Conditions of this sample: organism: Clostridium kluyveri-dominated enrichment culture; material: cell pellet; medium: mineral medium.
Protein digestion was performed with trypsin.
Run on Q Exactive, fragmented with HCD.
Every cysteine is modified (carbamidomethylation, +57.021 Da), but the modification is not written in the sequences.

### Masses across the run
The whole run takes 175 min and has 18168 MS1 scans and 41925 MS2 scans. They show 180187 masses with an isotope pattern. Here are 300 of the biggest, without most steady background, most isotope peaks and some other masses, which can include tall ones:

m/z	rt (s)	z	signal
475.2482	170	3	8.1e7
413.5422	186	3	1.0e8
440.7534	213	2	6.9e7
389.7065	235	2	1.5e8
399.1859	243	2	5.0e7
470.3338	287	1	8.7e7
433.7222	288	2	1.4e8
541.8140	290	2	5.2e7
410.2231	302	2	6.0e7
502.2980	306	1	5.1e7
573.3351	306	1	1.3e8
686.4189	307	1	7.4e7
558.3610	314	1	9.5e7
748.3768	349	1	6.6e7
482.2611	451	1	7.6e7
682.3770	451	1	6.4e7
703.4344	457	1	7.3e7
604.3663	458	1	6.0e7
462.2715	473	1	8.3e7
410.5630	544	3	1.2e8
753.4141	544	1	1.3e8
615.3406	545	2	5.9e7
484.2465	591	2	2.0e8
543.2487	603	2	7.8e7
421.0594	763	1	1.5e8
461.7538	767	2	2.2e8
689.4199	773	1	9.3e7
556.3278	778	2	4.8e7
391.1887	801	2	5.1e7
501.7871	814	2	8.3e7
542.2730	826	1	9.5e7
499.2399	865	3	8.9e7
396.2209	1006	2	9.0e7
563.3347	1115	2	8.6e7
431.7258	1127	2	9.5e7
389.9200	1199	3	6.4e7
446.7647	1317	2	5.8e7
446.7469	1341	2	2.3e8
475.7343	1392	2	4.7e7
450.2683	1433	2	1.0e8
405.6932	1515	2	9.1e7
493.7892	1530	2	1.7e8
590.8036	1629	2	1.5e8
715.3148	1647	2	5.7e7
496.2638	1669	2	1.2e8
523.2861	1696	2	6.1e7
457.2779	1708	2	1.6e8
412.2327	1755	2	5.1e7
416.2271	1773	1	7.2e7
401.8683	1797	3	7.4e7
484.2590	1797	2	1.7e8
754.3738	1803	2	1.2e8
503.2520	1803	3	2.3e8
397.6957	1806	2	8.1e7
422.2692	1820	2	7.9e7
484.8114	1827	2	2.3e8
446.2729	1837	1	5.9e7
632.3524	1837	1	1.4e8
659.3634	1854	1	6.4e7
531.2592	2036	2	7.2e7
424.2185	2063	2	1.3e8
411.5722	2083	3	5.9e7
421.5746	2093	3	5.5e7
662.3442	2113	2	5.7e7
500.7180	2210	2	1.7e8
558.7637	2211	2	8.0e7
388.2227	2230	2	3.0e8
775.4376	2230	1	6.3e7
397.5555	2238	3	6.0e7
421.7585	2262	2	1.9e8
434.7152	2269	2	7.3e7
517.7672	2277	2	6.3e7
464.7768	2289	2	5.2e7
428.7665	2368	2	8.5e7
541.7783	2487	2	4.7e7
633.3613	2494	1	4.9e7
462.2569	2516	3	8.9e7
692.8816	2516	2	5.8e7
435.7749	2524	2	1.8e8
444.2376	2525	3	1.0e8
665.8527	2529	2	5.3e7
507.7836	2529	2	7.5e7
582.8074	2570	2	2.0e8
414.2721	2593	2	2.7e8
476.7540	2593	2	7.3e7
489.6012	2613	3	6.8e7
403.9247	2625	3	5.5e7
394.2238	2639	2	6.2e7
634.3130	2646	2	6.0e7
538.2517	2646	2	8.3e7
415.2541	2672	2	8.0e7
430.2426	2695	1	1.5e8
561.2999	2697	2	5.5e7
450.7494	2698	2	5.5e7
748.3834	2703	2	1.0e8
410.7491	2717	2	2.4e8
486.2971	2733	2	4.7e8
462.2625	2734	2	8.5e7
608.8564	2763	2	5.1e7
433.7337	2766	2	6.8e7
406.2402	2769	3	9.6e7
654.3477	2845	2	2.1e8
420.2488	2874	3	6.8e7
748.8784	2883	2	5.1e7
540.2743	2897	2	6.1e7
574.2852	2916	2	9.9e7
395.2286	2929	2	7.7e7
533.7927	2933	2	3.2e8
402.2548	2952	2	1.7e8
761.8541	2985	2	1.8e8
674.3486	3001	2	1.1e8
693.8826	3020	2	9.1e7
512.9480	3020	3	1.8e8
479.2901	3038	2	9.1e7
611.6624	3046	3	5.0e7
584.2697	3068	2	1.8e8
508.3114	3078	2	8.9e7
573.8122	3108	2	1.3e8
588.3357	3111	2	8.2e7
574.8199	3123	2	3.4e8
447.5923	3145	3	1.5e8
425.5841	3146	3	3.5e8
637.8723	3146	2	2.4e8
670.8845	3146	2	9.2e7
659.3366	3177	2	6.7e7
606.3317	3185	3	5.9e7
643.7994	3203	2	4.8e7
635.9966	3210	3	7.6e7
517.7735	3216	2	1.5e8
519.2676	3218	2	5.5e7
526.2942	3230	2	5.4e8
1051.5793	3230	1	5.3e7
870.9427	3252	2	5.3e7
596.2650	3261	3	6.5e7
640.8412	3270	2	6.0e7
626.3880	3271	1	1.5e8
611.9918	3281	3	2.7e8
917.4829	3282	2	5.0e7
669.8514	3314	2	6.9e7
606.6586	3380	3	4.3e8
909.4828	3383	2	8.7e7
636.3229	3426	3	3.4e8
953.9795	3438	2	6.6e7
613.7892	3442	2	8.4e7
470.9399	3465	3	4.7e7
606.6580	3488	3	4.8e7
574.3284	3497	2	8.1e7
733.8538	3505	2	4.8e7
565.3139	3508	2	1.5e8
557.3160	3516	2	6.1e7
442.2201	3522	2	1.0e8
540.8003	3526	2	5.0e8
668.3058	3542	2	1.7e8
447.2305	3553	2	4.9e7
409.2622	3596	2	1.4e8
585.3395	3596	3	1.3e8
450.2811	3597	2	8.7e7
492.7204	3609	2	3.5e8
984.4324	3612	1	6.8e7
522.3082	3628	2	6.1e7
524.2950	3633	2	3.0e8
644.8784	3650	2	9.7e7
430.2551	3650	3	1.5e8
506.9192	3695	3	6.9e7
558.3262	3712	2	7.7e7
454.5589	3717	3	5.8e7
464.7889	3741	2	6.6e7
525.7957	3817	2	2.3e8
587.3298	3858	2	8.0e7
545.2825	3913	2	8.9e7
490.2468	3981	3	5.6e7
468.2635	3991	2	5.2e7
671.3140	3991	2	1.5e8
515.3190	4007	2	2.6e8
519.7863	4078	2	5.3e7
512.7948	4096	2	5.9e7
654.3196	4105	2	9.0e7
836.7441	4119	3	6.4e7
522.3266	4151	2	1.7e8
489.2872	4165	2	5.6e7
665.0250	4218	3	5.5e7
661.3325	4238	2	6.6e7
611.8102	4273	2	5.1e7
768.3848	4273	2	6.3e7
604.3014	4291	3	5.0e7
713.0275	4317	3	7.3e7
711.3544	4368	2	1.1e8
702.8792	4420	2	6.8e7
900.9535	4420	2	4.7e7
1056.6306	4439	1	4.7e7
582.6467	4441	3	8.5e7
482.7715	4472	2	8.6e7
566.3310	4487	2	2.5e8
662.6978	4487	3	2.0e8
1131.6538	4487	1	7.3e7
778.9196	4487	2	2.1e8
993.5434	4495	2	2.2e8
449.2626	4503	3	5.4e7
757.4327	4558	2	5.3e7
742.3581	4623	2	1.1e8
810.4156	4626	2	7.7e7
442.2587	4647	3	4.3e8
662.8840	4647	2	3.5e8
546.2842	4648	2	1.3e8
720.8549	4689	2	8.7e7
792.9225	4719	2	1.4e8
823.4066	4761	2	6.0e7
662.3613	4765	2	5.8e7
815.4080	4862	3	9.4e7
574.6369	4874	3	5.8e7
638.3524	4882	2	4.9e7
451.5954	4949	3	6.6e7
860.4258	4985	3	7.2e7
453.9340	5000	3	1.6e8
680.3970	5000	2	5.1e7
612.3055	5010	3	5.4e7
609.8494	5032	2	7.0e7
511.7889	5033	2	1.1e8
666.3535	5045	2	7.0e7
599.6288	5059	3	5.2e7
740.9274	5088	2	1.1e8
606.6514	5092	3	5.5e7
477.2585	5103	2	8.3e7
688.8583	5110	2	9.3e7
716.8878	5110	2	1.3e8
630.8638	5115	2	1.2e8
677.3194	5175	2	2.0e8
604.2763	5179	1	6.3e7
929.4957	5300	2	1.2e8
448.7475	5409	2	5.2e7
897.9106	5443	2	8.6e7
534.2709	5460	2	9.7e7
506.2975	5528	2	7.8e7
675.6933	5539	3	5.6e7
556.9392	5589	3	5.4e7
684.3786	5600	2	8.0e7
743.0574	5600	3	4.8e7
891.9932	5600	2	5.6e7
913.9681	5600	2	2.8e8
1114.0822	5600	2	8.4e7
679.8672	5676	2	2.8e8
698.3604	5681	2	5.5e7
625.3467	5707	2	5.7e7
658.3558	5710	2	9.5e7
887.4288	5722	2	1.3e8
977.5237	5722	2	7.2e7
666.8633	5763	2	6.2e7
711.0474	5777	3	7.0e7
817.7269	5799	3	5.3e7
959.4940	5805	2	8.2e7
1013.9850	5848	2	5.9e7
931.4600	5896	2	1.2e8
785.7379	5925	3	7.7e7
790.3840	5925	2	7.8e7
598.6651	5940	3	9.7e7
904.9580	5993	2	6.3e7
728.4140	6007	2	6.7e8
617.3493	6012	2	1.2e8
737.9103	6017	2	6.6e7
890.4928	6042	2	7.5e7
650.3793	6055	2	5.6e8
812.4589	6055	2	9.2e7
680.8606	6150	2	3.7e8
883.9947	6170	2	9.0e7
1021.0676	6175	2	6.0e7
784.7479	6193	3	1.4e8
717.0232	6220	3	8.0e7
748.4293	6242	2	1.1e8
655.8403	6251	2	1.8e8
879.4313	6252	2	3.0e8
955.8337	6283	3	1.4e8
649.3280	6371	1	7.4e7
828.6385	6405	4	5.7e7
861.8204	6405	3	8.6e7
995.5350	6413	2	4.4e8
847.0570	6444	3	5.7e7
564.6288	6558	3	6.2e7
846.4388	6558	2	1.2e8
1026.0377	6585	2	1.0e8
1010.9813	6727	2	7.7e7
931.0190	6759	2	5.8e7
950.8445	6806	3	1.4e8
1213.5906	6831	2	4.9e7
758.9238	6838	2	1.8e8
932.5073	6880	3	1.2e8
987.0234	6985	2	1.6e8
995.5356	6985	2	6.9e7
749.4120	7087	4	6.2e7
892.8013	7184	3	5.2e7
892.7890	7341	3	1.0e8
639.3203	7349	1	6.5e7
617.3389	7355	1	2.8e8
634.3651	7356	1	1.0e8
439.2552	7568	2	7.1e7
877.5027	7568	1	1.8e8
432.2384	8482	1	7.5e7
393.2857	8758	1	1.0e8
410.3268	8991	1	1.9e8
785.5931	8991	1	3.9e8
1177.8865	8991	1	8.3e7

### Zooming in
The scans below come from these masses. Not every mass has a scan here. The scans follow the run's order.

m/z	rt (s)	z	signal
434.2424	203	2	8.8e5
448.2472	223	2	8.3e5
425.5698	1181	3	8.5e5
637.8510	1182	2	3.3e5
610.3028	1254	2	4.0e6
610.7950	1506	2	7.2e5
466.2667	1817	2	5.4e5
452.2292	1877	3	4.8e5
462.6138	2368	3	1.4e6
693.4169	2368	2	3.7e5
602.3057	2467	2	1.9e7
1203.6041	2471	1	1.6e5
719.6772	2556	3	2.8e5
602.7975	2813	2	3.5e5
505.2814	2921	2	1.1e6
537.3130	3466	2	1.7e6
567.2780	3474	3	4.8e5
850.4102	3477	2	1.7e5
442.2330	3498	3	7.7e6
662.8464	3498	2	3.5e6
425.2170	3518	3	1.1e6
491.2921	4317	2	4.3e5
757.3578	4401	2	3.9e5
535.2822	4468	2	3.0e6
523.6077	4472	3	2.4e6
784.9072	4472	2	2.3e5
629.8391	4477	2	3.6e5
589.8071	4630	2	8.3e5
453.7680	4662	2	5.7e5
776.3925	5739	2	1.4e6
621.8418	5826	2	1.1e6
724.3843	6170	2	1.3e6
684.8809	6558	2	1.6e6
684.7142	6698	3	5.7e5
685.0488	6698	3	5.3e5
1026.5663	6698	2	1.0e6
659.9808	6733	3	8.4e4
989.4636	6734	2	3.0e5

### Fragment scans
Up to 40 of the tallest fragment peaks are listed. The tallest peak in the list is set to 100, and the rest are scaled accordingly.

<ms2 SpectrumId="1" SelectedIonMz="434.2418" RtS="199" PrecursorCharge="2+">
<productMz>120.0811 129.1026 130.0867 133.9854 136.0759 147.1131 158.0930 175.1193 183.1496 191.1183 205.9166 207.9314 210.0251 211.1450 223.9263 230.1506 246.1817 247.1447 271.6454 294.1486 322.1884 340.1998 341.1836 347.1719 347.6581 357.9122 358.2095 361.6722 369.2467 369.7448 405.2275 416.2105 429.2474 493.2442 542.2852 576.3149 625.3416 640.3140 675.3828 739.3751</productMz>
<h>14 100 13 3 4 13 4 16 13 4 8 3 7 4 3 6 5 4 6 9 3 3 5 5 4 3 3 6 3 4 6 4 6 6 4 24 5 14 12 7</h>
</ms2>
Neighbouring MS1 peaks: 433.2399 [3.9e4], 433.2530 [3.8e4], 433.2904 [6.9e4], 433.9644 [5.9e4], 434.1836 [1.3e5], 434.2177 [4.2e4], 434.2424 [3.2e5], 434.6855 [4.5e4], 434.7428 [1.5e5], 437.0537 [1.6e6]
Interpretation: KVFAQM[+15.9949]K
P(correct): 99%
Explained peaks:
147.1131,y1
294.1486,y2
493.2442,y4
640.3140,y5
739.3751,y6
129.1026,y1-H2O
130.0867,y1-NH3
230.1506,y2-CH4SO
576.3149,y5-CH4SO
675.3828,y6-CH4SO
211.1450,b2-NH3
358.2095,b3-NH3
429.2474,b4-NH3
347.1719,int(FAQ)
120.0811,immonium F

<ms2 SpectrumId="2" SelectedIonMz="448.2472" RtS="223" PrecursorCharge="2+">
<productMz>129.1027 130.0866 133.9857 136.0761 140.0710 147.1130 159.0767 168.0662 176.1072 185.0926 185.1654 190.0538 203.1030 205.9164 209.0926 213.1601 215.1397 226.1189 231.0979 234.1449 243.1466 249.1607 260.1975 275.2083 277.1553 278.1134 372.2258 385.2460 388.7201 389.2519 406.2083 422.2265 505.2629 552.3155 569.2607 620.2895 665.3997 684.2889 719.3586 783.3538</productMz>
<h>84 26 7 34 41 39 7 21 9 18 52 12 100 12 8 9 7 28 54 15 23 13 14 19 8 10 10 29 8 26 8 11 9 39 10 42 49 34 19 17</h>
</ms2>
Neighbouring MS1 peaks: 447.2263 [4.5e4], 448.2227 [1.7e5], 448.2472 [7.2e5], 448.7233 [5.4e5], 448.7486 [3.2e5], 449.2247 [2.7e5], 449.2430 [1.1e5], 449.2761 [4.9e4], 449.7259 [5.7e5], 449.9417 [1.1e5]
Interpretation: TEIYNKK
P(correct): 99%
Explained peaks:
147.1130,y1
275.2083,y2
389.2519,y3
552.3155,y4
665.3997,y5
231.0979,b2
129.1027,y1-H2O
130.0866,y1-NH3
372.2258,y3-NH3
388.7201,y6-H2O++
203.1030,a2
243.1466,int(NK)
249.1607,int(IY-CO)
277.1553,int(IY)
278.1134,int(YN)
406.2083,int(YNK)
136.0761,immonium Y

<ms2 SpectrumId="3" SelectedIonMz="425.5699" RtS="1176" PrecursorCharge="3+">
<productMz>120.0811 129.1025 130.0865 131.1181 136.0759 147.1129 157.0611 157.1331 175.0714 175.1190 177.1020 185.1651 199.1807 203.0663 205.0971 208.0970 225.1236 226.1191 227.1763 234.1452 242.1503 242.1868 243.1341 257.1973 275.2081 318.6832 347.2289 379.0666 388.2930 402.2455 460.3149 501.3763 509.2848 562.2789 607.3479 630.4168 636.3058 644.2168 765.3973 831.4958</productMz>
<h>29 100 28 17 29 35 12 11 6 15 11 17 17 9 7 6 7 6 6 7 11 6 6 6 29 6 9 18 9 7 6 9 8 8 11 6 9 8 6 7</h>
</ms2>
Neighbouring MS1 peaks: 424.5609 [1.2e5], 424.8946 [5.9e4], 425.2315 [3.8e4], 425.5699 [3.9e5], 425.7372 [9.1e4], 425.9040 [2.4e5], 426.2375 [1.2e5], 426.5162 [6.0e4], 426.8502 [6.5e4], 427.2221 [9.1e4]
Interpretation: IQSDSNELIKK
P(correct): 99%
Explained peaks:
147.1129,y1
275.2081,y2
388.2930,y3
501.3763,y4
630.4168,y5
831.4958,y7
242.1503,b2
129.1025,y1-H2O
130.0865,y1-NH3
257.1973,y2-H2O
225.1236,b2-NH3

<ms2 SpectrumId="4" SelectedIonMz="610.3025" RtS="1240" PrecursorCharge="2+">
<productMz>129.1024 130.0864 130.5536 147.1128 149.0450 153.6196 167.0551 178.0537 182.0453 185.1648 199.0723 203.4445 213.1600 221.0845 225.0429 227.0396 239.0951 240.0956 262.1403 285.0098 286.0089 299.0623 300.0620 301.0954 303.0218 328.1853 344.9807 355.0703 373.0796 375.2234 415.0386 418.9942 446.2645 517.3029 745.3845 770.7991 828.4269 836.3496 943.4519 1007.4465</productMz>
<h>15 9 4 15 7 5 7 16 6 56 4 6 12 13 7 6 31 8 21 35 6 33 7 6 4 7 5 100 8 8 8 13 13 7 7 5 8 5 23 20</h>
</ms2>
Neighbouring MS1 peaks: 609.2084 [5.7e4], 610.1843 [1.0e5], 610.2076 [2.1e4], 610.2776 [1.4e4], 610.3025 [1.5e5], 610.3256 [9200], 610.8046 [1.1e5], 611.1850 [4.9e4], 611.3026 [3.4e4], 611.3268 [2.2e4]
Interpretation: IVDM[+15.9949]NNAAIDK
P(correct): 99%
Explained peaks:
147.1128,y1
262.1403,y2
375.2234,y3
446.2645,y4
517.3029,y5
745.3845,y7
1007.4465,y9
213.1600,b2
328.1853,b3
129.1024,y1-H2O
130.0864,y1-NH3
828.4269,y8-CH4SO
943.4519,y9-CH4SO
185.1648,a2

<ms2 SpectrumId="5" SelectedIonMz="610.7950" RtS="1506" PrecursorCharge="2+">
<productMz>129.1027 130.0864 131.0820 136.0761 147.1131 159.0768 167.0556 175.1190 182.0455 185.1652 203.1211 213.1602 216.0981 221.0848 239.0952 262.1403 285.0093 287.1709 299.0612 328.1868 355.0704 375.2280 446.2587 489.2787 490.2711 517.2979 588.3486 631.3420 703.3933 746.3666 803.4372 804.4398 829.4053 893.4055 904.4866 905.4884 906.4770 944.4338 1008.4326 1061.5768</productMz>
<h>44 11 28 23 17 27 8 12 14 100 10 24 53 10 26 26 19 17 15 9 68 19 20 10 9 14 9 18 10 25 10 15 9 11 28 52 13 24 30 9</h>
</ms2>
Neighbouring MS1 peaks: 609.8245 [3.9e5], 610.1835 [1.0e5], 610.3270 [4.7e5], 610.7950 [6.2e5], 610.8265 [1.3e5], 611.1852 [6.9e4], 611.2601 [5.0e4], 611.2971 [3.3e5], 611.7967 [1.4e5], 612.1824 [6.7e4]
Against scan 4, the neutral mass is about 0.98 Da heavier. The peaks in common include scan 4's b2, b3, y1, y2, y3, y4 and y5. Moved by the same mass: that scan's y7 to 746.3666, y9 to 1008.4326.
Interpretation: IVDM[+15.9949]N[+0.9840]NAAIDK
P(correct): 95%
Explained peaks:
147.1131,y1
262.1403,y2
375.2280,y3
446.2587,y4
517.2979,y5
631.3420,y6
746.3666,y7
893.4055,y8
1008.4326,y9
213.1602,b2
328.1868,b3
129.1027,y1-H2O
130.0864,y1-NH3
829.4053,y8-CH4SO
944.4338,y9-CH4SO
185.1652,a2

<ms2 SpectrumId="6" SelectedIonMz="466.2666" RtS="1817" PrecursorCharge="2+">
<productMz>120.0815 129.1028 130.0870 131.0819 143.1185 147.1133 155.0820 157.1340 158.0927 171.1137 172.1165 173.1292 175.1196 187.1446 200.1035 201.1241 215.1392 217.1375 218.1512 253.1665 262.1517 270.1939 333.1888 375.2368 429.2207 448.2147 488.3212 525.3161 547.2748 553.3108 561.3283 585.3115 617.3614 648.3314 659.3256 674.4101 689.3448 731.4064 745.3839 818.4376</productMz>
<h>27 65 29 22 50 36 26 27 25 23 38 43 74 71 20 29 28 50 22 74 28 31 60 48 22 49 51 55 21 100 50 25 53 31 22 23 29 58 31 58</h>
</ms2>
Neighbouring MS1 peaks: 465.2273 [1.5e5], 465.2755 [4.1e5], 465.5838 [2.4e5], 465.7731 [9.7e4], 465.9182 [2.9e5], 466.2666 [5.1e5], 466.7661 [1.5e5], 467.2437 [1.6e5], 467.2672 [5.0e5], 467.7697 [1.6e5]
Interpretation: LSNEIISR
P(correct): 90%
Explained peaks:
175.1196,y1
262.1517,y2
375.2368,y3
488.3212,y4
617.3614,y5
731.4064,y6
818.4376,y7
201.1241,b2
158.0927,y1-NH3
173.1292,a2

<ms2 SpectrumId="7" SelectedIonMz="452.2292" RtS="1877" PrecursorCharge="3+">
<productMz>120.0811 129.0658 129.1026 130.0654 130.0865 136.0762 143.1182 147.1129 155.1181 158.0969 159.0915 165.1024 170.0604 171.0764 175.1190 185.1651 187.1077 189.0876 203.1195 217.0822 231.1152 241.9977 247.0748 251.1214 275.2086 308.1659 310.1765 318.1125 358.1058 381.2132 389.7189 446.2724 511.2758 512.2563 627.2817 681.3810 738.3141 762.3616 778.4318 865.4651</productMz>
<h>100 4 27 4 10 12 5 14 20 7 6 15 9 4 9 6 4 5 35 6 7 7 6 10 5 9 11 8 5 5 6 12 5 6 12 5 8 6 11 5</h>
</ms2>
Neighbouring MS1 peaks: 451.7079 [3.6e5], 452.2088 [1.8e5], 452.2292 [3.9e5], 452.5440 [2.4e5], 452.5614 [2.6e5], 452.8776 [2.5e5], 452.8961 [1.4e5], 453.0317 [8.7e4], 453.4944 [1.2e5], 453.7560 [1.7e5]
Interpretation: VMVCSPGLAHQR
P(correct): 99%
Explained peaks:
175.1190,y1
511.2758,y4
681.3810,y6
778.4318,y7
389.7189,y7++
865.4651,y8
231.1152,b2
203.1195,a2

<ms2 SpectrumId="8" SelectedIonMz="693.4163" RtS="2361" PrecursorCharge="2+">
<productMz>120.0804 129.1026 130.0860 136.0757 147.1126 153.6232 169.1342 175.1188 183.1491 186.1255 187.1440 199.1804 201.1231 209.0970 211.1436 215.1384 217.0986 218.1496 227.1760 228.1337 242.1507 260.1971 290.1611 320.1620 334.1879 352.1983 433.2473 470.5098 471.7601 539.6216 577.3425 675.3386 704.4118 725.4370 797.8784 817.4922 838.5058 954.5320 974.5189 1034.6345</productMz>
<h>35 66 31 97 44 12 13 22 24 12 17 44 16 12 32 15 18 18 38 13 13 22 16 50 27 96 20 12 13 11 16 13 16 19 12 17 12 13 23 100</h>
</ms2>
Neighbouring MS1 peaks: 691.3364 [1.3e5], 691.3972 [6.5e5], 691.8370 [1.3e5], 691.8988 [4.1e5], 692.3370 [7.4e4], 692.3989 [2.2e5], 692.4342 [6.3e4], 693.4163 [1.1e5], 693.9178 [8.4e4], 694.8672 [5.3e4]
Interpretation: TLHPVIHSGILAK
P(correct): 99%
Explained peaks:
147.1126,y1
218.1496,y2
838.5058,y8
1034.6345,y10
215.1384,b2
352.1983,b3
471.7601,b9++
129.1026,y1-H2O
130.0860,y1-NH3
201.1231,y2-NH3
577.3425,y11-H2O++
334.1879,b3-H2O
187.1440,a2

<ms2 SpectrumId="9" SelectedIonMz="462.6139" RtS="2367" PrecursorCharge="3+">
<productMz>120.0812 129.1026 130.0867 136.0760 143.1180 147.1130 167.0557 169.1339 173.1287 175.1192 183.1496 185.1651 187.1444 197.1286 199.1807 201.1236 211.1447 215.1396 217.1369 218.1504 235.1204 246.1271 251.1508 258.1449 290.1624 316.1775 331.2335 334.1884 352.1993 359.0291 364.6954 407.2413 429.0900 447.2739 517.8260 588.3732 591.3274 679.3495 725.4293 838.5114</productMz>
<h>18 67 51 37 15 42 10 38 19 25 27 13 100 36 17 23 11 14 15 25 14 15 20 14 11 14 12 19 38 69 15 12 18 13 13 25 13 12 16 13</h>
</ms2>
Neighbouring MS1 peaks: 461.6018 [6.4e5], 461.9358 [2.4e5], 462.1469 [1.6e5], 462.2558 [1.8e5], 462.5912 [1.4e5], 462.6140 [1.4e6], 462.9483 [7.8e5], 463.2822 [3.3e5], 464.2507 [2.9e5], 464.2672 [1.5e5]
Same neutral mass as scan 8, in a different charge state and at about the same time. Shared peaks include scan 8's b2, b3, y1, y2 and y8.
Interpretation: TLHPVIHSGILAK
P(correct): 99%
Explained peaks:
147.1130,y1
218.1504,y2
331.2335,y3
588.3732,y6
725.4293,y7
838.5114,y8
517.8260,y10++
215.1396,b2
352.1993,b3
129.1026,y1-H2O
130.0867,y1-NH3
201.1236,y2-NH3
197.1286,b2-H2O
334.1884,b3-H2O
187.1444,a2
235.1204,int(HP)
251.1508,int(LH)
258.1449,int(SGI)
447.2739,int(LHPV)
591.3274,int(PVIHSG)

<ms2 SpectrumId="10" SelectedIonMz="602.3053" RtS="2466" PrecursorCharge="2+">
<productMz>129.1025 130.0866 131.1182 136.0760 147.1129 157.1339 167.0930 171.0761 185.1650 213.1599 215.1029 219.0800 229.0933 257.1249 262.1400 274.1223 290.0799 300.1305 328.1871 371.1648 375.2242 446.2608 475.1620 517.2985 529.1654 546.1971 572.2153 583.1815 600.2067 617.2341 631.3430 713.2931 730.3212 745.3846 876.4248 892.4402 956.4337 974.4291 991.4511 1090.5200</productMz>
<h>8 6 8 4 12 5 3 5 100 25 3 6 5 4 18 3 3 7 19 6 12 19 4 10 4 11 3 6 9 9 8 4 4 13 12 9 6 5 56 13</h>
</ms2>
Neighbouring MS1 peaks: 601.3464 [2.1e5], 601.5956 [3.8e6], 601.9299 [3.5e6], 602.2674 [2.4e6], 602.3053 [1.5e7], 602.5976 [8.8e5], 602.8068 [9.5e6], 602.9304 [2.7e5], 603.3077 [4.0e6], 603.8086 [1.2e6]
Relative to scan 4, the neutral mass is about 15.99 Da lighter. Shared peaks include scan 4's b2, b3, y1, y2, y3, y4, y5 and y7. Shifted by that mass: that scan's y9 to 991.4511.
Interpretation: IVDMNNAAIDK
P(correct): 99%
Explained peaks:
147.1129,y1
262.1400,y2
375.2242,y3
446.2608,y4
517.2985,y5
631.3430,y6
745.3846,y7
876.4248,y8
991.4511,y9
1090.5200,y10
213.1599,b2
328.1871,b3
129.1025,y1-H2O
130.0866,y1-NH3
974.4291,y9-NH3
185.1650,a2
215.1029,int(VD)
229.0933,int(NN)
257.1249,int(NAA)
300.1305,int(NNA)
371.1648,int(NNAA)
475.1620,int(DMNN)

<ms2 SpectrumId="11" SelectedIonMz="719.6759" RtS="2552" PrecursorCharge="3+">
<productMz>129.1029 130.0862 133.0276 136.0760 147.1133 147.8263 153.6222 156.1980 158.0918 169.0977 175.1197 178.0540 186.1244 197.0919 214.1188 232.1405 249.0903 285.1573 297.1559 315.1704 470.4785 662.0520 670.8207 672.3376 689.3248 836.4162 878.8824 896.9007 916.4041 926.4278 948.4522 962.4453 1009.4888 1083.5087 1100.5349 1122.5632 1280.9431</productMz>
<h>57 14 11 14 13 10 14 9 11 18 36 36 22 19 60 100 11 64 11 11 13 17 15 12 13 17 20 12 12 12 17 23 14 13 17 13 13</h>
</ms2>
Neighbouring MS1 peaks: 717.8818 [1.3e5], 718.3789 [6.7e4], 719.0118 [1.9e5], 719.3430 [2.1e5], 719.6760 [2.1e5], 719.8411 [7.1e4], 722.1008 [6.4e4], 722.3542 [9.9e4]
Interpretation: no peptide assigned

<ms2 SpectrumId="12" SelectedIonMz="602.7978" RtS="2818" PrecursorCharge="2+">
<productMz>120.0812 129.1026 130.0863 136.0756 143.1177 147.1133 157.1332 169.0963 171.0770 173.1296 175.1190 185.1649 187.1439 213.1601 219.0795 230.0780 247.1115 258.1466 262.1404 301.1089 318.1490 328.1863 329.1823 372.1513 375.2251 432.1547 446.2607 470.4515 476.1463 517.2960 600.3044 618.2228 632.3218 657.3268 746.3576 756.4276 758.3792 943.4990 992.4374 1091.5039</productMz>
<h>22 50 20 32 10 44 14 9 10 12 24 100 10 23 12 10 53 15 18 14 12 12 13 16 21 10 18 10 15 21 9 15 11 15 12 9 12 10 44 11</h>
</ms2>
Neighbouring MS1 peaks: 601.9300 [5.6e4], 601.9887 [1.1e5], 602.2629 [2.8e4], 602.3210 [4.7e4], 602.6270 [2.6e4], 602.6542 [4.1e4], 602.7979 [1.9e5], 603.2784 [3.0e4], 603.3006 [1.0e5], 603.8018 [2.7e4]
Compared with scan 10, this peptide measures about 0.99 Da heavier. The peaks in common include that scan's b2, b3, y1, y2, y3, y4 and y5. Shifted by that mass: that scan's y6 to 632.3218, y7 to 746.3576, y9 to 992.4374, y10 to 1091.5039.
Interpretation: IVDMNN[+0.9840]AAIDK
P(correct): 95%
Explained peaks:
147.1133,y1
262.1404,y2
375.2251,y3
446.2607,y4
517.2960,y5
632.3218,y6
746.3576,y7
992.4374,y9
1091.5039,y10
213.1601,b2
328.1863,b3
129.1026,y1-H2O
130.0863,y1-NH3
185.1649,a2
230.0780,int(NN[+0.9840])
372.1513,int(NN[+0.9840]AA)
432.1547,int(MNN[+0.9840]A)
476.1463,int(DMNN[+0.9840])

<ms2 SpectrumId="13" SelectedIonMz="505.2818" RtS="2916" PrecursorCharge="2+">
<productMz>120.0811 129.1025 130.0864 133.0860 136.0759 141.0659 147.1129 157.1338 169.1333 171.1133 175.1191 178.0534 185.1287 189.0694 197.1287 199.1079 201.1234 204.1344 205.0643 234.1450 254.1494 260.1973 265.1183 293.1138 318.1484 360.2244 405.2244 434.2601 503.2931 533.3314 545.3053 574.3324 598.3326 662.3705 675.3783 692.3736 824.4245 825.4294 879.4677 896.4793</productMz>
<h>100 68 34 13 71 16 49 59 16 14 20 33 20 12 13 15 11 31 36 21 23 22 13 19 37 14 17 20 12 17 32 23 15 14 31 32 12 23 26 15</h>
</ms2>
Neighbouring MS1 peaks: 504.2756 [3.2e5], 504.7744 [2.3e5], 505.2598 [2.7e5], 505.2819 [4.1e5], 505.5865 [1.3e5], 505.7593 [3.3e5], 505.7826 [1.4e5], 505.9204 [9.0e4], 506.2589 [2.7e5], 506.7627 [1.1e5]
Interpretation: IAYEVSISK
P(correct): 99%
Explained peaks:
147.1129,y1
234.1450,y2
434.2601,y4
533.3314,y5
662.3705,y6
825.4294,y7
896.4793,y8
185.1287,b2
129.1025,y1-H2O
130.0864,y1-NH3
157.1338,a2
136.0759,immonium Y

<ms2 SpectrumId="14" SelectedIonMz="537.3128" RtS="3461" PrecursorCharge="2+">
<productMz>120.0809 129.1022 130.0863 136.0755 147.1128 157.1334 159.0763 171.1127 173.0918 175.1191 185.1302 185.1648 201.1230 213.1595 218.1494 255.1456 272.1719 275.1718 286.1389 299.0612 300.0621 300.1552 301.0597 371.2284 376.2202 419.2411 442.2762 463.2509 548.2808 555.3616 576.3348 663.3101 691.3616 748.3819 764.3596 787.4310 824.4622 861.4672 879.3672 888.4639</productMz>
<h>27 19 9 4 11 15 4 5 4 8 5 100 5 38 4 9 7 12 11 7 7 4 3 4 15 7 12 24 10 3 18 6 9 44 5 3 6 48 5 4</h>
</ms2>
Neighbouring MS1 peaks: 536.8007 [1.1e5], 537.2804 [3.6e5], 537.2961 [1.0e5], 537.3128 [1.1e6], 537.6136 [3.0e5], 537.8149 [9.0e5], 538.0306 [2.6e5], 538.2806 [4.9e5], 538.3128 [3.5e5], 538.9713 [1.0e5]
Interpretation: LVIGDISTGAK
P(correct): 99%
Explained peaks:
147.1128,y1
218.1494,y2
275.1718,y3
376.2202,y4
463.2509,y5
576.3348,y6
691.3616,y7
748.3819,y8
861.4672,y9
213.1595,b2
129.1022,y1-H2O
130.0863,y1-NH3
201.1230,y2-NH3
185.1648,a2
159.0763,int(TG)
171.1127,int(IG)
286.1389,int(IGD)

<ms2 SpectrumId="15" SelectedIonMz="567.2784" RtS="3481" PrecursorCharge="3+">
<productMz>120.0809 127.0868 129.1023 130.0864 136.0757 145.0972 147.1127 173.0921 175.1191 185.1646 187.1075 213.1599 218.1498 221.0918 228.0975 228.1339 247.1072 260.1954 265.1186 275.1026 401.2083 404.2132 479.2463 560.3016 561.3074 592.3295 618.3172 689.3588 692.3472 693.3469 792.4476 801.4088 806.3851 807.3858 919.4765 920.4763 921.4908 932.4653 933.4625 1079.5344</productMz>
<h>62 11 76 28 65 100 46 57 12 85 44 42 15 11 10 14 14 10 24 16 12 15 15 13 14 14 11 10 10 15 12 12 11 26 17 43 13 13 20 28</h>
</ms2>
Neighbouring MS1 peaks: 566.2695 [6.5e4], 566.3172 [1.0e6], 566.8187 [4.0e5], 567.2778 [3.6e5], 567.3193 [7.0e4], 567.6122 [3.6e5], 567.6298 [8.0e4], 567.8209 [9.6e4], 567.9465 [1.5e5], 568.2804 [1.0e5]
Interpretation: TAEYGVFNDKDEALK
P(correct): 90%
Explained peaks:
147.1127,y1
260.1954,y2
932.4653,y8
1079.5344,y9
618.3172,y11++
173.0921,b2
129.1023,y1-H2O
130.0864,y1-NH3
145.0972,a2
221.0918,int(YG)
120.0809,immonium F
136.0757,immonium Y

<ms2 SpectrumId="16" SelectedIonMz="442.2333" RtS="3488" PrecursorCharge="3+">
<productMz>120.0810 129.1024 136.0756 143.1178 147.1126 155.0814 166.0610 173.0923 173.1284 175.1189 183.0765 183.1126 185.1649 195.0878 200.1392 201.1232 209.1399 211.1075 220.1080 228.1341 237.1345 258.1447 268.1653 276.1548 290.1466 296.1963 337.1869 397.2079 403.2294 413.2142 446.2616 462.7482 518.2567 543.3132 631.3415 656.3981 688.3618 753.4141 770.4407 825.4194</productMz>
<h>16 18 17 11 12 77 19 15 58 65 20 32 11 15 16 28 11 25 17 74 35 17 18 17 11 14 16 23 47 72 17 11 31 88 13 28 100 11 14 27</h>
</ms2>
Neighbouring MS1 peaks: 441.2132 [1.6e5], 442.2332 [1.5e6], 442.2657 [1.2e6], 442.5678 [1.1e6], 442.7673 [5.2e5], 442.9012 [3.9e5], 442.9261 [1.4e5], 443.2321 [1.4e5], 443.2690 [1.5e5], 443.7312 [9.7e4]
Interpretation: EASLVHGIDLDR
P(correct): 99%
Explained peaks:
175.1189,y1
290.1466,y2
403.2294,y3
518.2567,y4
631.3415,y5
688.3618,y6
825.4194,y7
413.2142,y7++
462.7482,y8++
183.0765,b2-H2O
173.0923,a2
Probable second peptide in the scan: LNLPGIEK (2+), giving y1 147.1126, b2 228.1341, y2 276.1548, y4 446.2616, y5 543.3132, y6 656.3981, y7 770.4407

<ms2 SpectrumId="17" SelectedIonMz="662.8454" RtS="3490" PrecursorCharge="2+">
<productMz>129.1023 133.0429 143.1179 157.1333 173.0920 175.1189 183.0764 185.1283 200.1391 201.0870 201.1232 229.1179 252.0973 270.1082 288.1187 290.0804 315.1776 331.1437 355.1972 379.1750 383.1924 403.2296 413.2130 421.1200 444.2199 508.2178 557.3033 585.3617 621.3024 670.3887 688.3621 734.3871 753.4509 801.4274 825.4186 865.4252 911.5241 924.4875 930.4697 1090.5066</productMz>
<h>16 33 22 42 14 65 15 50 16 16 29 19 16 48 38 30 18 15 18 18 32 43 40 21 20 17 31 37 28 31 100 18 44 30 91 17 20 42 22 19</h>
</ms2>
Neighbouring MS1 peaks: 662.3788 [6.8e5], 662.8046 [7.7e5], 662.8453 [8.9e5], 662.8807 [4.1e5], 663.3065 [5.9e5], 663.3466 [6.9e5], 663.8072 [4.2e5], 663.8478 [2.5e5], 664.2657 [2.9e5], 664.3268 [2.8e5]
The same neutral mass as scan 16, at another charge and at about the same time. Shared peaks include scan 16's y1, y3, y6, y7 and y7++.
Interpretation: EASLVHGIDLDR
P(correct): 99%
Explained peaks:
175.1189,y1
403.2296,y3
688.3621,y6
825.4186,y7
413.2130,y7++
924.4875,y8
201.0870,b2
288.1187,b3
183.0764,b2-H2O
270.1082,b3-H2O
383.1924,b4-H2O
173.0920,a2
201.1232,int(SL)
229.1179,int(ID)
Probable second peptide in the scan: VACEMLIEGM[+15.9949]R (2+), giving b3 331.1437, y3 379.1750, y4 508.2178, y5 621.3024, y6 734.3871, y7 865.4252

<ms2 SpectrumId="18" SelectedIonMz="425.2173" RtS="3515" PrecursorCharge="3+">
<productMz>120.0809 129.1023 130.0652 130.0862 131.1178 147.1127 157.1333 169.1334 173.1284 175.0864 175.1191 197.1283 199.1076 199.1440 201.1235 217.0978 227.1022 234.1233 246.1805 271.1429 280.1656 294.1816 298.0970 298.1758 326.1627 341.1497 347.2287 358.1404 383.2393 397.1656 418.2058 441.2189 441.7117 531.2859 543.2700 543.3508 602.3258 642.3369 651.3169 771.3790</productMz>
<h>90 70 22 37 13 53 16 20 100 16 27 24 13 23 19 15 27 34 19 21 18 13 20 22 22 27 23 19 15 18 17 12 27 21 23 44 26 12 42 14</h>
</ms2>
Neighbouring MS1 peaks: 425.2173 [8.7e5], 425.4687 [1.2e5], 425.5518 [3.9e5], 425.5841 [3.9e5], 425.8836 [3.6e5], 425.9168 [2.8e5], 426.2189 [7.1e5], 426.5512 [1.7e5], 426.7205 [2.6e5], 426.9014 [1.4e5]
Interpretation: NFLQEVCHVK
P(correct): 99%
Explained peaks:
147.1127,y1
246.1805,y2
383.2393,y3
543.2700,y4
642.3369,y5
771.3790,y6
129.1023,y1-H2O
130.0862,y1-NH3
441.2189,y7-H2O++
441.7117,y7-NH3++
234.1233,a2
397.1656,int(VCH)
120.0809,immonium F

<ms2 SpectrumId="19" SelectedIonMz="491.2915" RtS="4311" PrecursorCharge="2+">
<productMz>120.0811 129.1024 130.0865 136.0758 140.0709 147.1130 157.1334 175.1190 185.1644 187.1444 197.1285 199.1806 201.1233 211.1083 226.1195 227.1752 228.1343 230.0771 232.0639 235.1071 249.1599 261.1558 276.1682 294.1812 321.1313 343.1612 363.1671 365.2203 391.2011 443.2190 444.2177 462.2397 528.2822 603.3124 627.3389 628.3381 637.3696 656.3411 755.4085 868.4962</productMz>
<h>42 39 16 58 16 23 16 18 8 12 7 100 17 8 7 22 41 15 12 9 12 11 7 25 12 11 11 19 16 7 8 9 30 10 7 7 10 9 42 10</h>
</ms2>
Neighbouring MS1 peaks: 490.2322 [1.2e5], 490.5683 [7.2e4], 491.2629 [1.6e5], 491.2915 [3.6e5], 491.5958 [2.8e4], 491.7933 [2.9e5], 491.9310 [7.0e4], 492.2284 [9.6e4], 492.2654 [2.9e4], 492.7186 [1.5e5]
Interpretation: LIVQYAFK
P(correct): 99%
Explained peaks:
147.1130,y1
294.1812,y2
365.2203,y3
528.2822,y4
656.3411,y5
755.4085,y6
868.4962,y7
227.1752,b2
129.1024,y1-H2O
130.0865,y1-NH3
199.1806,a2
228.1343,int(VQ)
235.1071,int(YA)
363.1671,int(QYA)
391.2011,int(VQY)
120.0811,immonium F
136.0758,immonium Y

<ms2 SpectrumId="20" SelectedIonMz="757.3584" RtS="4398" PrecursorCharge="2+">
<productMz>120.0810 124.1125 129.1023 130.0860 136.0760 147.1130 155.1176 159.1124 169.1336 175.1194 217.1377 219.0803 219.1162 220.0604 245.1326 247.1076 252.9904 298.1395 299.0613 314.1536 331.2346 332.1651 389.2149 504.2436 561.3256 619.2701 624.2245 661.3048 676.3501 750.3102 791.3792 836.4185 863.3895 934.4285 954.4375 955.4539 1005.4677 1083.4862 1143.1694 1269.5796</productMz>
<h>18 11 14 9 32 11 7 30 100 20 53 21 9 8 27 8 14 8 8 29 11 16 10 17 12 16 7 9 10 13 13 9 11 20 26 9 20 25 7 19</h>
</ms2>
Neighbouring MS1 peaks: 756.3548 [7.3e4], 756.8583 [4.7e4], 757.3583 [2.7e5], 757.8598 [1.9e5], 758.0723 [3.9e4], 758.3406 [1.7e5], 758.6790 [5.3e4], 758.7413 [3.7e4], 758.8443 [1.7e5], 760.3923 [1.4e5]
Interpretation: LMSVEYDDTELAK
P(correct): 99%
Explained peaks:
147.1130,y1
331.2346,y3
561.3256,y5
676.3501,y6
791.3792,y7
954.4375,y8
1083.4862,y9
1269.5796,y11
245.1326,b2
332.1651,b3
129.1023,y1-H2O
130.0860,y1-NH3
314.1536,b3-H2O
217.1377,a2
219.0803,int(MS)
136.0760,immonium Y

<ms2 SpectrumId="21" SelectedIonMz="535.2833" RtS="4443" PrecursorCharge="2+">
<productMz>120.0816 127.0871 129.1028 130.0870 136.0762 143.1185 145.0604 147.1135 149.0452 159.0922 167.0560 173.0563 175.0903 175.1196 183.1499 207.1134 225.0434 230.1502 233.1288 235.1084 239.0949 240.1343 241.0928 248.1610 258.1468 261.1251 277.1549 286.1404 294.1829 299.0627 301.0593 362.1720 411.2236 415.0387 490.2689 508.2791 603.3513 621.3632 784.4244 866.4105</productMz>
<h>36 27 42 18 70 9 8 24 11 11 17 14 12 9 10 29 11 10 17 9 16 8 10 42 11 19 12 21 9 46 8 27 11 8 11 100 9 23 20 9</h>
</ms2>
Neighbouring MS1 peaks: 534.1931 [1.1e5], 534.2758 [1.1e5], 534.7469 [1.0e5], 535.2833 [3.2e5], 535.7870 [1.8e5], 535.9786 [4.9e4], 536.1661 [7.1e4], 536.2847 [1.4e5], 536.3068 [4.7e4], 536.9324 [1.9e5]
Interpretation: DGLYLPYTK
P(correct): 99%
Explained peaks:
147.1135,y1
248.1610,y2
411.2236,y3
508.2791,y4
621.3632,y5
784.4244,y6
173.0563,b2
286.1404,b3
129.1028,y1-H2O
130.0870,y1-NH3
230.1502,y2-H2O
490.2689,y4-H2O
603.3513,y5-H2O
145.0604,a2
258.1468,a3
233.1288,int(PY-CO)
261.1251,int(PY)
277.1549,int(LY)
362.1720,int(PYT)
136.0762,immonium Y

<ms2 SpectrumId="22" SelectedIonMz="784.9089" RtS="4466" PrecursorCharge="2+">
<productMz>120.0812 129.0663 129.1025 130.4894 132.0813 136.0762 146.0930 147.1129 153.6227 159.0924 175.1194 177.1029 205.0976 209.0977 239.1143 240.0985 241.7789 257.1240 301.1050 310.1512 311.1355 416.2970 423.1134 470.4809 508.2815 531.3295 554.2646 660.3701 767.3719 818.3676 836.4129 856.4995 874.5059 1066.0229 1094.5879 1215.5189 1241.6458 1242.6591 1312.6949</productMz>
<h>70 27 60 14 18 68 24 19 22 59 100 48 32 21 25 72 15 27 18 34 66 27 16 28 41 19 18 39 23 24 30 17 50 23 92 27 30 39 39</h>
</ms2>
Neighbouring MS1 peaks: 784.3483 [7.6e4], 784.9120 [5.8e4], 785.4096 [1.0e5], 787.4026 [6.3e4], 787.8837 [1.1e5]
Interpretation: QQAFGYTIEDLKR
P(correct): 99%
Explained peaks:
175.1194,y1
416.2970,y3
531.3295,y4
660.3701,y5
874.5059,y7
1094.5879,y9
1241.6458,y10
1312.6949,y11
257.1240,b2
856.4995,y7-H2O
239.1143,b2-H2O
240.0985,b2-NH3
310.1512,b3-H2O
311.1355,b3-NH3
177.1029,int(FG-CO)
205.0976,int(FG)
120.0812,immonium F
136.0762,immonium Y
1242.6591,y10 isotope

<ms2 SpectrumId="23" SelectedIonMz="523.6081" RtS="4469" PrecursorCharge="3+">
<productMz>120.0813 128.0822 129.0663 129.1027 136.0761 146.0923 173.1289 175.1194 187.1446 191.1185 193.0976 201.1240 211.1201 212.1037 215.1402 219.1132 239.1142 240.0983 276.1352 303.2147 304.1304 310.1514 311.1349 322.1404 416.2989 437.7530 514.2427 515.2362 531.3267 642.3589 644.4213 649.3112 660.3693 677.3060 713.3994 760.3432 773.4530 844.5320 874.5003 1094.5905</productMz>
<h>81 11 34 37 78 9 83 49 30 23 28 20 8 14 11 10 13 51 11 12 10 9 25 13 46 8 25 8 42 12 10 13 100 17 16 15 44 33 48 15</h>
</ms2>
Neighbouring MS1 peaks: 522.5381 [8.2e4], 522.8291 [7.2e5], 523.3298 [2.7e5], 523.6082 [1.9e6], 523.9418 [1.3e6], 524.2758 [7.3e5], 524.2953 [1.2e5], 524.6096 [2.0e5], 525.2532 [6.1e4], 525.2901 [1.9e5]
The same neutral mass as scan 22, in a different charge state and at about the same time. Shared peaks include that scan's y1, y3, y4, y5, y7 and y9.
Interpretation: QQAFGYTIEDLKR
P(correct): 99%
Explained peaks:
175.1194,y1
303.2147,y2
416.2989,y3
531.3267,y4
660.3693,y5
773.4530,y6
874.5003,y7
437.7530,y7++
1094.5905,y9
642.3589,y5-H2O
239.1142,b2-H2O
240.0983,b2-NH3
310.1514,b3-H2O
311.1349,b3-NH3
514.2427,b5-H2O
677.3060,b6-H2O
187.1446,int(TI-CO)
191.1185,int(AF-CO)
215.1402,int(TI)
219.1132,int(AF)
276.1352,int(AFG)
304.1304,int(GYT-H2O)
322.1404,int(GYT)
120.0813,immonium F
136.0761,immonium Y

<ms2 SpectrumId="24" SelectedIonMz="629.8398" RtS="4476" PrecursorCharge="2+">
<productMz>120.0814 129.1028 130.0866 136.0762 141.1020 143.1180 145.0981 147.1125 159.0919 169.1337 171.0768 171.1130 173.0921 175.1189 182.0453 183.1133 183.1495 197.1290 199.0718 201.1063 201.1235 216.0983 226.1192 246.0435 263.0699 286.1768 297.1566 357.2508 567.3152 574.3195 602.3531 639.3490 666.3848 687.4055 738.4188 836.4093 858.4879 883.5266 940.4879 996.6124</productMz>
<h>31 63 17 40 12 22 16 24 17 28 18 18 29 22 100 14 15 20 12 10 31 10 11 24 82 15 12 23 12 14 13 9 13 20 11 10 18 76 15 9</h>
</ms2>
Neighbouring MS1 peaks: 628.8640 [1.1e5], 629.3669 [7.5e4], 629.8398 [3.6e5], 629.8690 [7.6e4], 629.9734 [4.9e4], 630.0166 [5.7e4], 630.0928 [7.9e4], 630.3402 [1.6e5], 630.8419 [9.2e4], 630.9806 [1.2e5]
Interpretation: DM[+15.9949]LPVLEQVAK
P(correct): 99%
Explained peaks:
147.1125,y1
574.3195,y5
687.4055,y6
883.5266,y8
996.6124,y9
263.0699,b2
129.1028,y1-H2O
130.0866,y1-NH3
201.1235,y2-NH3
199.0718,b2-CH4SO
567.3152,int(PVLEQ)
666.3848,int(PVLEQV)

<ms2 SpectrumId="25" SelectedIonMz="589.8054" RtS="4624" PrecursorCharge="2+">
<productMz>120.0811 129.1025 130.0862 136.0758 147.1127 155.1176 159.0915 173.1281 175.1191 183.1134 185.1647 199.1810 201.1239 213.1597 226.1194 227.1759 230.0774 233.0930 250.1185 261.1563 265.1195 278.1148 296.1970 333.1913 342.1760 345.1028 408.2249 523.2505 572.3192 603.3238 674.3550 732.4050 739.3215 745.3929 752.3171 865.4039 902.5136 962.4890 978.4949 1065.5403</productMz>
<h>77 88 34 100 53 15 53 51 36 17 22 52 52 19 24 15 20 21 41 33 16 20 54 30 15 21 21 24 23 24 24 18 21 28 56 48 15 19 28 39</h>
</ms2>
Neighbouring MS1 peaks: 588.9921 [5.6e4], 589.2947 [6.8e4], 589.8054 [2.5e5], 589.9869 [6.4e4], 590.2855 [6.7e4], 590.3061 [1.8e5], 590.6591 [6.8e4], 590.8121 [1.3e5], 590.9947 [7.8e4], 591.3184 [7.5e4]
Interpretation: LSLLNDDFNK
P(correct): 99%
Explained peaks:
147.1127,y1
261.1563,y2
408.2249,y3
523.2505,y4
752.3171,y6
865.4039,y7
978.4949,y8
1065.5403,y9
201.1239,b2
129.1025,y1-H2O
130.0862,y1-NH3
183.1134,b2-H2O
296.1970,b3-H2O
173.1281,a2
199.1810,int(LL-CO)
227.1759,int(LL)
230.0774,int(ND)
345.1028,int(NDD)
120.0811,immonium F

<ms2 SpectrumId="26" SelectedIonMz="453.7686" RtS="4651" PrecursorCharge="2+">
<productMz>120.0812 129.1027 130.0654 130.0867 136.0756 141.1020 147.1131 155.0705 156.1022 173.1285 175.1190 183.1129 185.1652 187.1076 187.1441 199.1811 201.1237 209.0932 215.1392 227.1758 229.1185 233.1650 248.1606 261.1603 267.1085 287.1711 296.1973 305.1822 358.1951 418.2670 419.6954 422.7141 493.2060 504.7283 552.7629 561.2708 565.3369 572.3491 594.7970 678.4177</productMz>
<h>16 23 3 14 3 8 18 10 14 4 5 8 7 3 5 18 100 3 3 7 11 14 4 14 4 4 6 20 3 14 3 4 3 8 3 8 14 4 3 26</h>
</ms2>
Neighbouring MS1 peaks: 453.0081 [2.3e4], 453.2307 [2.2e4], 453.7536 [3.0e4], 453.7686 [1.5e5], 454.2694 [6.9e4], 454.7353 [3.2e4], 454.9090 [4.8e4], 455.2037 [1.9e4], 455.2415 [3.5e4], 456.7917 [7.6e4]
Interpretation: DILFIGTK
P(correct): 99%
Explained peaks:
147.1131,y1
248.1606,y2
305.1822,y3
418.2670,y4
565.3369,y5
678.4177,y6
229.1185,b2
129.1027,y1-H2O
130.0867,y1-NH3
287.1711,y3-H2O
201.1237,a2
199.1811,int(IL-CO)
227.1758,int(IL)
233.1650,int(LF-CO)
261.1603,int(LF)
120.0812,immonium F

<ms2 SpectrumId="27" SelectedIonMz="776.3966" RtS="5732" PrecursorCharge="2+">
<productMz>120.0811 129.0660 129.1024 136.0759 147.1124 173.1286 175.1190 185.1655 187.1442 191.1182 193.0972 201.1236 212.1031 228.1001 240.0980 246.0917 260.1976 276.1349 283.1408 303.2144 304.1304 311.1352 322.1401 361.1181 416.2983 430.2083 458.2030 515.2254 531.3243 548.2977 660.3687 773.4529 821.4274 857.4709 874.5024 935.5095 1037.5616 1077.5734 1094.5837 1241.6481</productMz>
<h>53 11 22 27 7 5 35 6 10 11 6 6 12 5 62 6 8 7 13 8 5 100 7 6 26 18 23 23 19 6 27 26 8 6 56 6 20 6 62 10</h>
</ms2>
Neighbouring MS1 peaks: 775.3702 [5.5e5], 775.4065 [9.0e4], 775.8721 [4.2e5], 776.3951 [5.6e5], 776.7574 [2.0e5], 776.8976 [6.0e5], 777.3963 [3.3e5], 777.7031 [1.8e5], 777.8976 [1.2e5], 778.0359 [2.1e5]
Compared with scan 23, this peptide measures about 17.02 Da lighter. Shared peaks include that scan's y1, y2, y3, y4, y5, y6, y7 and y9.
Interpretation: [-17.0265]-QQAFGYTIEDLKR
P(correct): 99%
Explained peaks:
175.1190,y1
303.2144,y2
416.2983,y3
531.3243,y4
660.3687,y5
773.4529,y6
874.5024,y7
1037.5616,y8
1094.5837,y9
1241.6481,y10
240.0980,b2
311.1352,b3
458.2030,b4
515.2254,b5
857.4709,y7-NH3
212.1031,a2
283.1408,a3
430.2083,a4
276.1349,int(AFG)
304.1304,int(GYT-H2O)
322.1401,int(GYT)
120.0811,immonium F
136.0759,immonium Y

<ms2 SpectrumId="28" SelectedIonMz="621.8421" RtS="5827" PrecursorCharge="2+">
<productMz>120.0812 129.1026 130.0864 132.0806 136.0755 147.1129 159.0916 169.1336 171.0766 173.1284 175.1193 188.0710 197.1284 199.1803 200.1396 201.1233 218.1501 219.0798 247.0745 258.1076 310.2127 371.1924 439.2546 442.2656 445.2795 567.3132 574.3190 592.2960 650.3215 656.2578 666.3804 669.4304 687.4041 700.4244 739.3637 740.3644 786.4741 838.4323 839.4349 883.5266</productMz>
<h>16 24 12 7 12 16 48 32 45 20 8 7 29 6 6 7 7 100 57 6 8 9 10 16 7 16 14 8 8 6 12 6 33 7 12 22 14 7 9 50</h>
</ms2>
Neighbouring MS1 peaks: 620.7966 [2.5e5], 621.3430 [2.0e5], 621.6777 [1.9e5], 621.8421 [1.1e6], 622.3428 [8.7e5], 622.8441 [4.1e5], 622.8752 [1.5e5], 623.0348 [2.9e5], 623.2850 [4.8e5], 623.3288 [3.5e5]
Against scan 24, the neutral mass is about 16.00 Da lighter. Recurring here: that scan's y1, y5, y6 and y8. Shifted by that mass: scan 24's b2 to 247.0745.
Interpretation: DMLPVLEQVAK
P(correct): 99%
Explained peaks:
147.1129,y1
218.1501,y2
445.2795,y4
574.3190,y5
687.4041,y6
786.4741,y7
883.5266,y8
442.2656,y8++
247.0745,b2
129.1026,y1-H2O
130.0864,y1-NH3
200.1396,y2-H2O
201.1233,y2-NH3
219.0798,a2
169.1336,int(PV-CO)
197.1284,int(PV)
258.1076,int(EQ)
310.2127,int(LPV)
371.1924,int(LEQ)
439.2546,int(PVLE)
567.3132,int(PVLEQ)
666.3804,int(PVLEQV)

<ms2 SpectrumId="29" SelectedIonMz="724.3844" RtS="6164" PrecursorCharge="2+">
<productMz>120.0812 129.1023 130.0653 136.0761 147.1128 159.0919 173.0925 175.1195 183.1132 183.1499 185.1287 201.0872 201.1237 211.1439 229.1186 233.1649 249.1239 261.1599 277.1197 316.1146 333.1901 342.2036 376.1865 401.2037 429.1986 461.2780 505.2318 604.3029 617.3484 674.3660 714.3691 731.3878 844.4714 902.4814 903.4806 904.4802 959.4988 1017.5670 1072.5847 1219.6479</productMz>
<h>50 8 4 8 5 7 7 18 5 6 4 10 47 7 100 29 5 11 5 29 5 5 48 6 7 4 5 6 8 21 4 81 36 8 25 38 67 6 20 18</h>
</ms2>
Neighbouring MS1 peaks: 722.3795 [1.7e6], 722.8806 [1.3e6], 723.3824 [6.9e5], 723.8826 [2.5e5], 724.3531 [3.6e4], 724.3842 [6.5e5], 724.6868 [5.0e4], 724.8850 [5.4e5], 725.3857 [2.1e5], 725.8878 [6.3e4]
Interpretation: VEFIDIGGPTMIR
P(correct): 99%
Explained peaks:
175.1195,y1
617.3484,y5
674.3660,y6
731.3878,y7
844.4714,y8
959.4988,y9
1072.5847,y10
1219.6479,y11
229.1186,b2
376.1865,b3
604.3029,b5
201.1237,a2
233.1649,int(FI-CO)
249.1239,int(EF-CO)
261.1599,int(FI)
277.1197,int(EF)
342.2036,int(IDI)
505.2318,int(EFID)
120.0812,immonium F

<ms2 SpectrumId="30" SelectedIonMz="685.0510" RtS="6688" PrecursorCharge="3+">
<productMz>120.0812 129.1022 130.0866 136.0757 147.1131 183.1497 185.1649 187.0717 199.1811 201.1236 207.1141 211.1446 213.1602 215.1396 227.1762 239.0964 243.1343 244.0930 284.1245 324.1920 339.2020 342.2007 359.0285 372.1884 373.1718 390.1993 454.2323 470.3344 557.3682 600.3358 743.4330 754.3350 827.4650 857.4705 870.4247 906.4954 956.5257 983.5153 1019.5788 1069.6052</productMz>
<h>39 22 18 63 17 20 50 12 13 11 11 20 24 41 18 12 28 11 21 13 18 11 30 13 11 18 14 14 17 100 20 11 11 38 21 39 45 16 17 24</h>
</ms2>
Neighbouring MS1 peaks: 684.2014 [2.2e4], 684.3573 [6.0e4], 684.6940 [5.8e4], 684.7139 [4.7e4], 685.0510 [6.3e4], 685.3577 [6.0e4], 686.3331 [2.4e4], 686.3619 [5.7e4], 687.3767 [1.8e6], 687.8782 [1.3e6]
Interpretation: VIEGEDLNILVGSIPIQDK with an M+1 precursor
P(correct): 90%
Explained peaks:
147.1131,y1
390.1993,y3
600.3358,y5
857.4705,y8
956.5257,y9
1069.6052,y10
827.4650,y15++
213.1602,b2
342.2007,b3
870.4247,b8
983.5153,b9
129.1022,y1-H2O
130.0866,y1-NH3
372.1884,y3-H2O
373.1718,y3-NH3
324.1920,b3-H2O
185.1649,a2
183.1497,int(IP-CO)
187.0717,int(EG)
199.1811,int(IL-CO)
201.1236,int(SI)
211.1446,int(IP)
215.1396,int(IE-CO)
227.1762,int(IL)
243.1343,int(IE)
244.0930,int(QD)
339.2020,int(PIQ)
454.2323,int(PIQD)

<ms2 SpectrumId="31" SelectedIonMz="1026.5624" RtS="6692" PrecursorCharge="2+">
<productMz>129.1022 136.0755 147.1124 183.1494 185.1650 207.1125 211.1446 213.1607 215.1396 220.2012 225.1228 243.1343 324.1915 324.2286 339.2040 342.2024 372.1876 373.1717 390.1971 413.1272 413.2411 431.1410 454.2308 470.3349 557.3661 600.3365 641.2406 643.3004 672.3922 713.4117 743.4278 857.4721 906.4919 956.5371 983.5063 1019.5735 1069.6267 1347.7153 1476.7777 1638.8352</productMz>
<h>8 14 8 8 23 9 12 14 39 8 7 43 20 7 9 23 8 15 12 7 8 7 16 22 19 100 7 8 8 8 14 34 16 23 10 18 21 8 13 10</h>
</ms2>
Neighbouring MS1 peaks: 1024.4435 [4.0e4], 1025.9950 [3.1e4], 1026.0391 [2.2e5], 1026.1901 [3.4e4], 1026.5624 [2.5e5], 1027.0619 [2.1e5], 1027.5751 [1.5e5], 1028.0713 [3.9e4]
Interpretation: VIEGEDLNILVGSIPIQDK
P(correct): 99%
Explained peaks:
147.1124,y1
390.1971,y3
600.3365,y5
713.4117,y6
857.4721,y8
956.5371,y9
1069.6267,y10
213.1607,b2
342.2024,b3
643.3004,b6
983.5063,b9
129.1022,y1-H2O
372.1876,y3-H2O
373.1717,y3-NH3
324.1915,b3-H2O
185.1650,a2
183.1494,int(IP-CO)
211.1446,int(IP)
215.1396,int(IE-CO)
225.1228,int(IE-H2O)
243.1343,int(IE)
324.2286,int(IPI)
339.2040,int(PIQ)
431.1410,int(EGED)
454.2308,int(PIQD)

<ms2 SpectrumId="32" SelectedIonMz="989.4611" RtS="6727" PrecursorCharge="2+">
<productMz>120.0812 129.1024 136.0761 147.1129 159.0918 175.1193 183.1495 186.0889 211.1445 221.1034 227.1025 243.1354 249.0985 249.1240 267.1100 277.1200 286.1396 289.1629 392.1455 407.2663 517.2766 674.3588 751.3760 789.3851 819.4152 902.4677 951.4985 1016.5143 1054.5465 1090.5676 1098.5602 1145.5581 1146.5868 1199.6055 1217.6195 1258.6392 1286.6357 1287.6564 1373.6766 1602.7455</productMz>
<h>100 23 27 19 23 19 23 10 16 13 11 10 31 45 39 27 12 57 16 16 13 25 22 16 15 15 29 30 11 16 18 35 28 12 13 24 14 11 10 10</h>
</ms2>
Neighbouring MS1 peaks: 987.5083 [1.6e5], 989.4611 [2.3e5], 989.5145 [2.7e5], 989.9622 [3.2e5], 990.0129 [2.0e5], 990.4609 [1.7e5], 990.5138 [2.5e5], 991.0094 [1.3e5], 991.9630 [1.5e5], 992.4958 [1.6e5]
Interpretation: EFVDNSSTFSLSFLDNR
P(correct): 99%
Explained peaks:
175.1193,y1
289.1629,y2
517.2766,y4
751.3760,y6
951.4985,y8
1098.5602,y9
1199.6055,y10
1286.6357,y11
1373.6766,y12
1602.7455,y14
277.1200,b2
249.1240,a2
120.0812,immonium F

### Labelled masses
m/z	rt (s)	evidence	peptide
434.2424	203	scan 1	KVFAQM[+15.9949]K
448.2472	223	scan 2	TEIYNKK
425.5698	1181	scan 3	IQSDSNELIKK
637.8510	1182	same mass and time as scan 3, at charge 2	IQSDSNELIKK
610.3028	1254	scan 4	IVDM[+15.9949]NNAAIDK
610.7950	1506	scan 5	IVDM[+15.9949]N[+0.9840]NAAIDK
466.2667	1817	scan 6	LSNEIISR
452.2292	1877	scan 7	VMVCSPGLAHQR
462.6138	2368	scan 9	TLHPVIHSGILAK
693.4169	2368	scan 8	TLHPVIHSGILAK
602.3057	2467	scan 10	IVDMNNAAIDK
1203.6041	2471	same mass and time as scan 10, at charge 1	IVDMNNAAIDK
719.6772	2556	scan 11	unassigned
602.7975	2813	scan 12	IVDMNN[+0.9840]AAIDK
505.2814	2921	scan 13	IAYEVSISK
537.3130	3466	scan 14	LVIGDISTGAK
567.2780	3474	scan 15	TAEYGVFNDKDEALK
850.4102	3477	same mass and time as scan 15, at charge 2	TAEYGVFNDKDEALK
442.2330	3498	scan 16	EASLVHGIDLDR
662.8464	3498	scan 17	EASLVHGIDLDR
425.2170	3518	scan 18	NFLQEVCHVK
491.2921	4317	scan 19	LIVQYAFK
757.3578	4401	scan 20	LMSVEYDDTELAK
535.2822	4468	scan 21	DGLYLPYTK
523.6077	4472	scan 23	QQAFGYTIEDLKR
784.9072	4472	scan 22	QQAFGYTIEDLKR
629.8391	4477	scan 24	DM[+15.9949]LPVLEQVAK
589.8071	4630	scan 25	LSLLNDDFNK
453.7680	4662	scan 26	DILFIGTK
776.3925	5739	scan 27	[-17.0265]-QQAFGYTIEDLKR
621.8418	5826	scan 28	DMLPVLEQVAK
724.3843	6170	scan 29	VEFIDIGGPTMIR
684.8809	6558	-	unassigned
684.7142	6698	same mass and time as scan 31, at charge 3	VIEGEDLNILVGSIPIQDK
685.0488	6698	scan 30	VIEGEDLNILVGSIPIQDK with an M+1 precursor
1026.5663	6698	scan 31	VIEGEDLNILVGSIPIQDK
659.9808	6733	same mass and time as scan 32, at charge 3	EFVDNSSTFSLSFLDNR
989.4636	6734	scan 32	EFVDNSSTFSLSFLDNR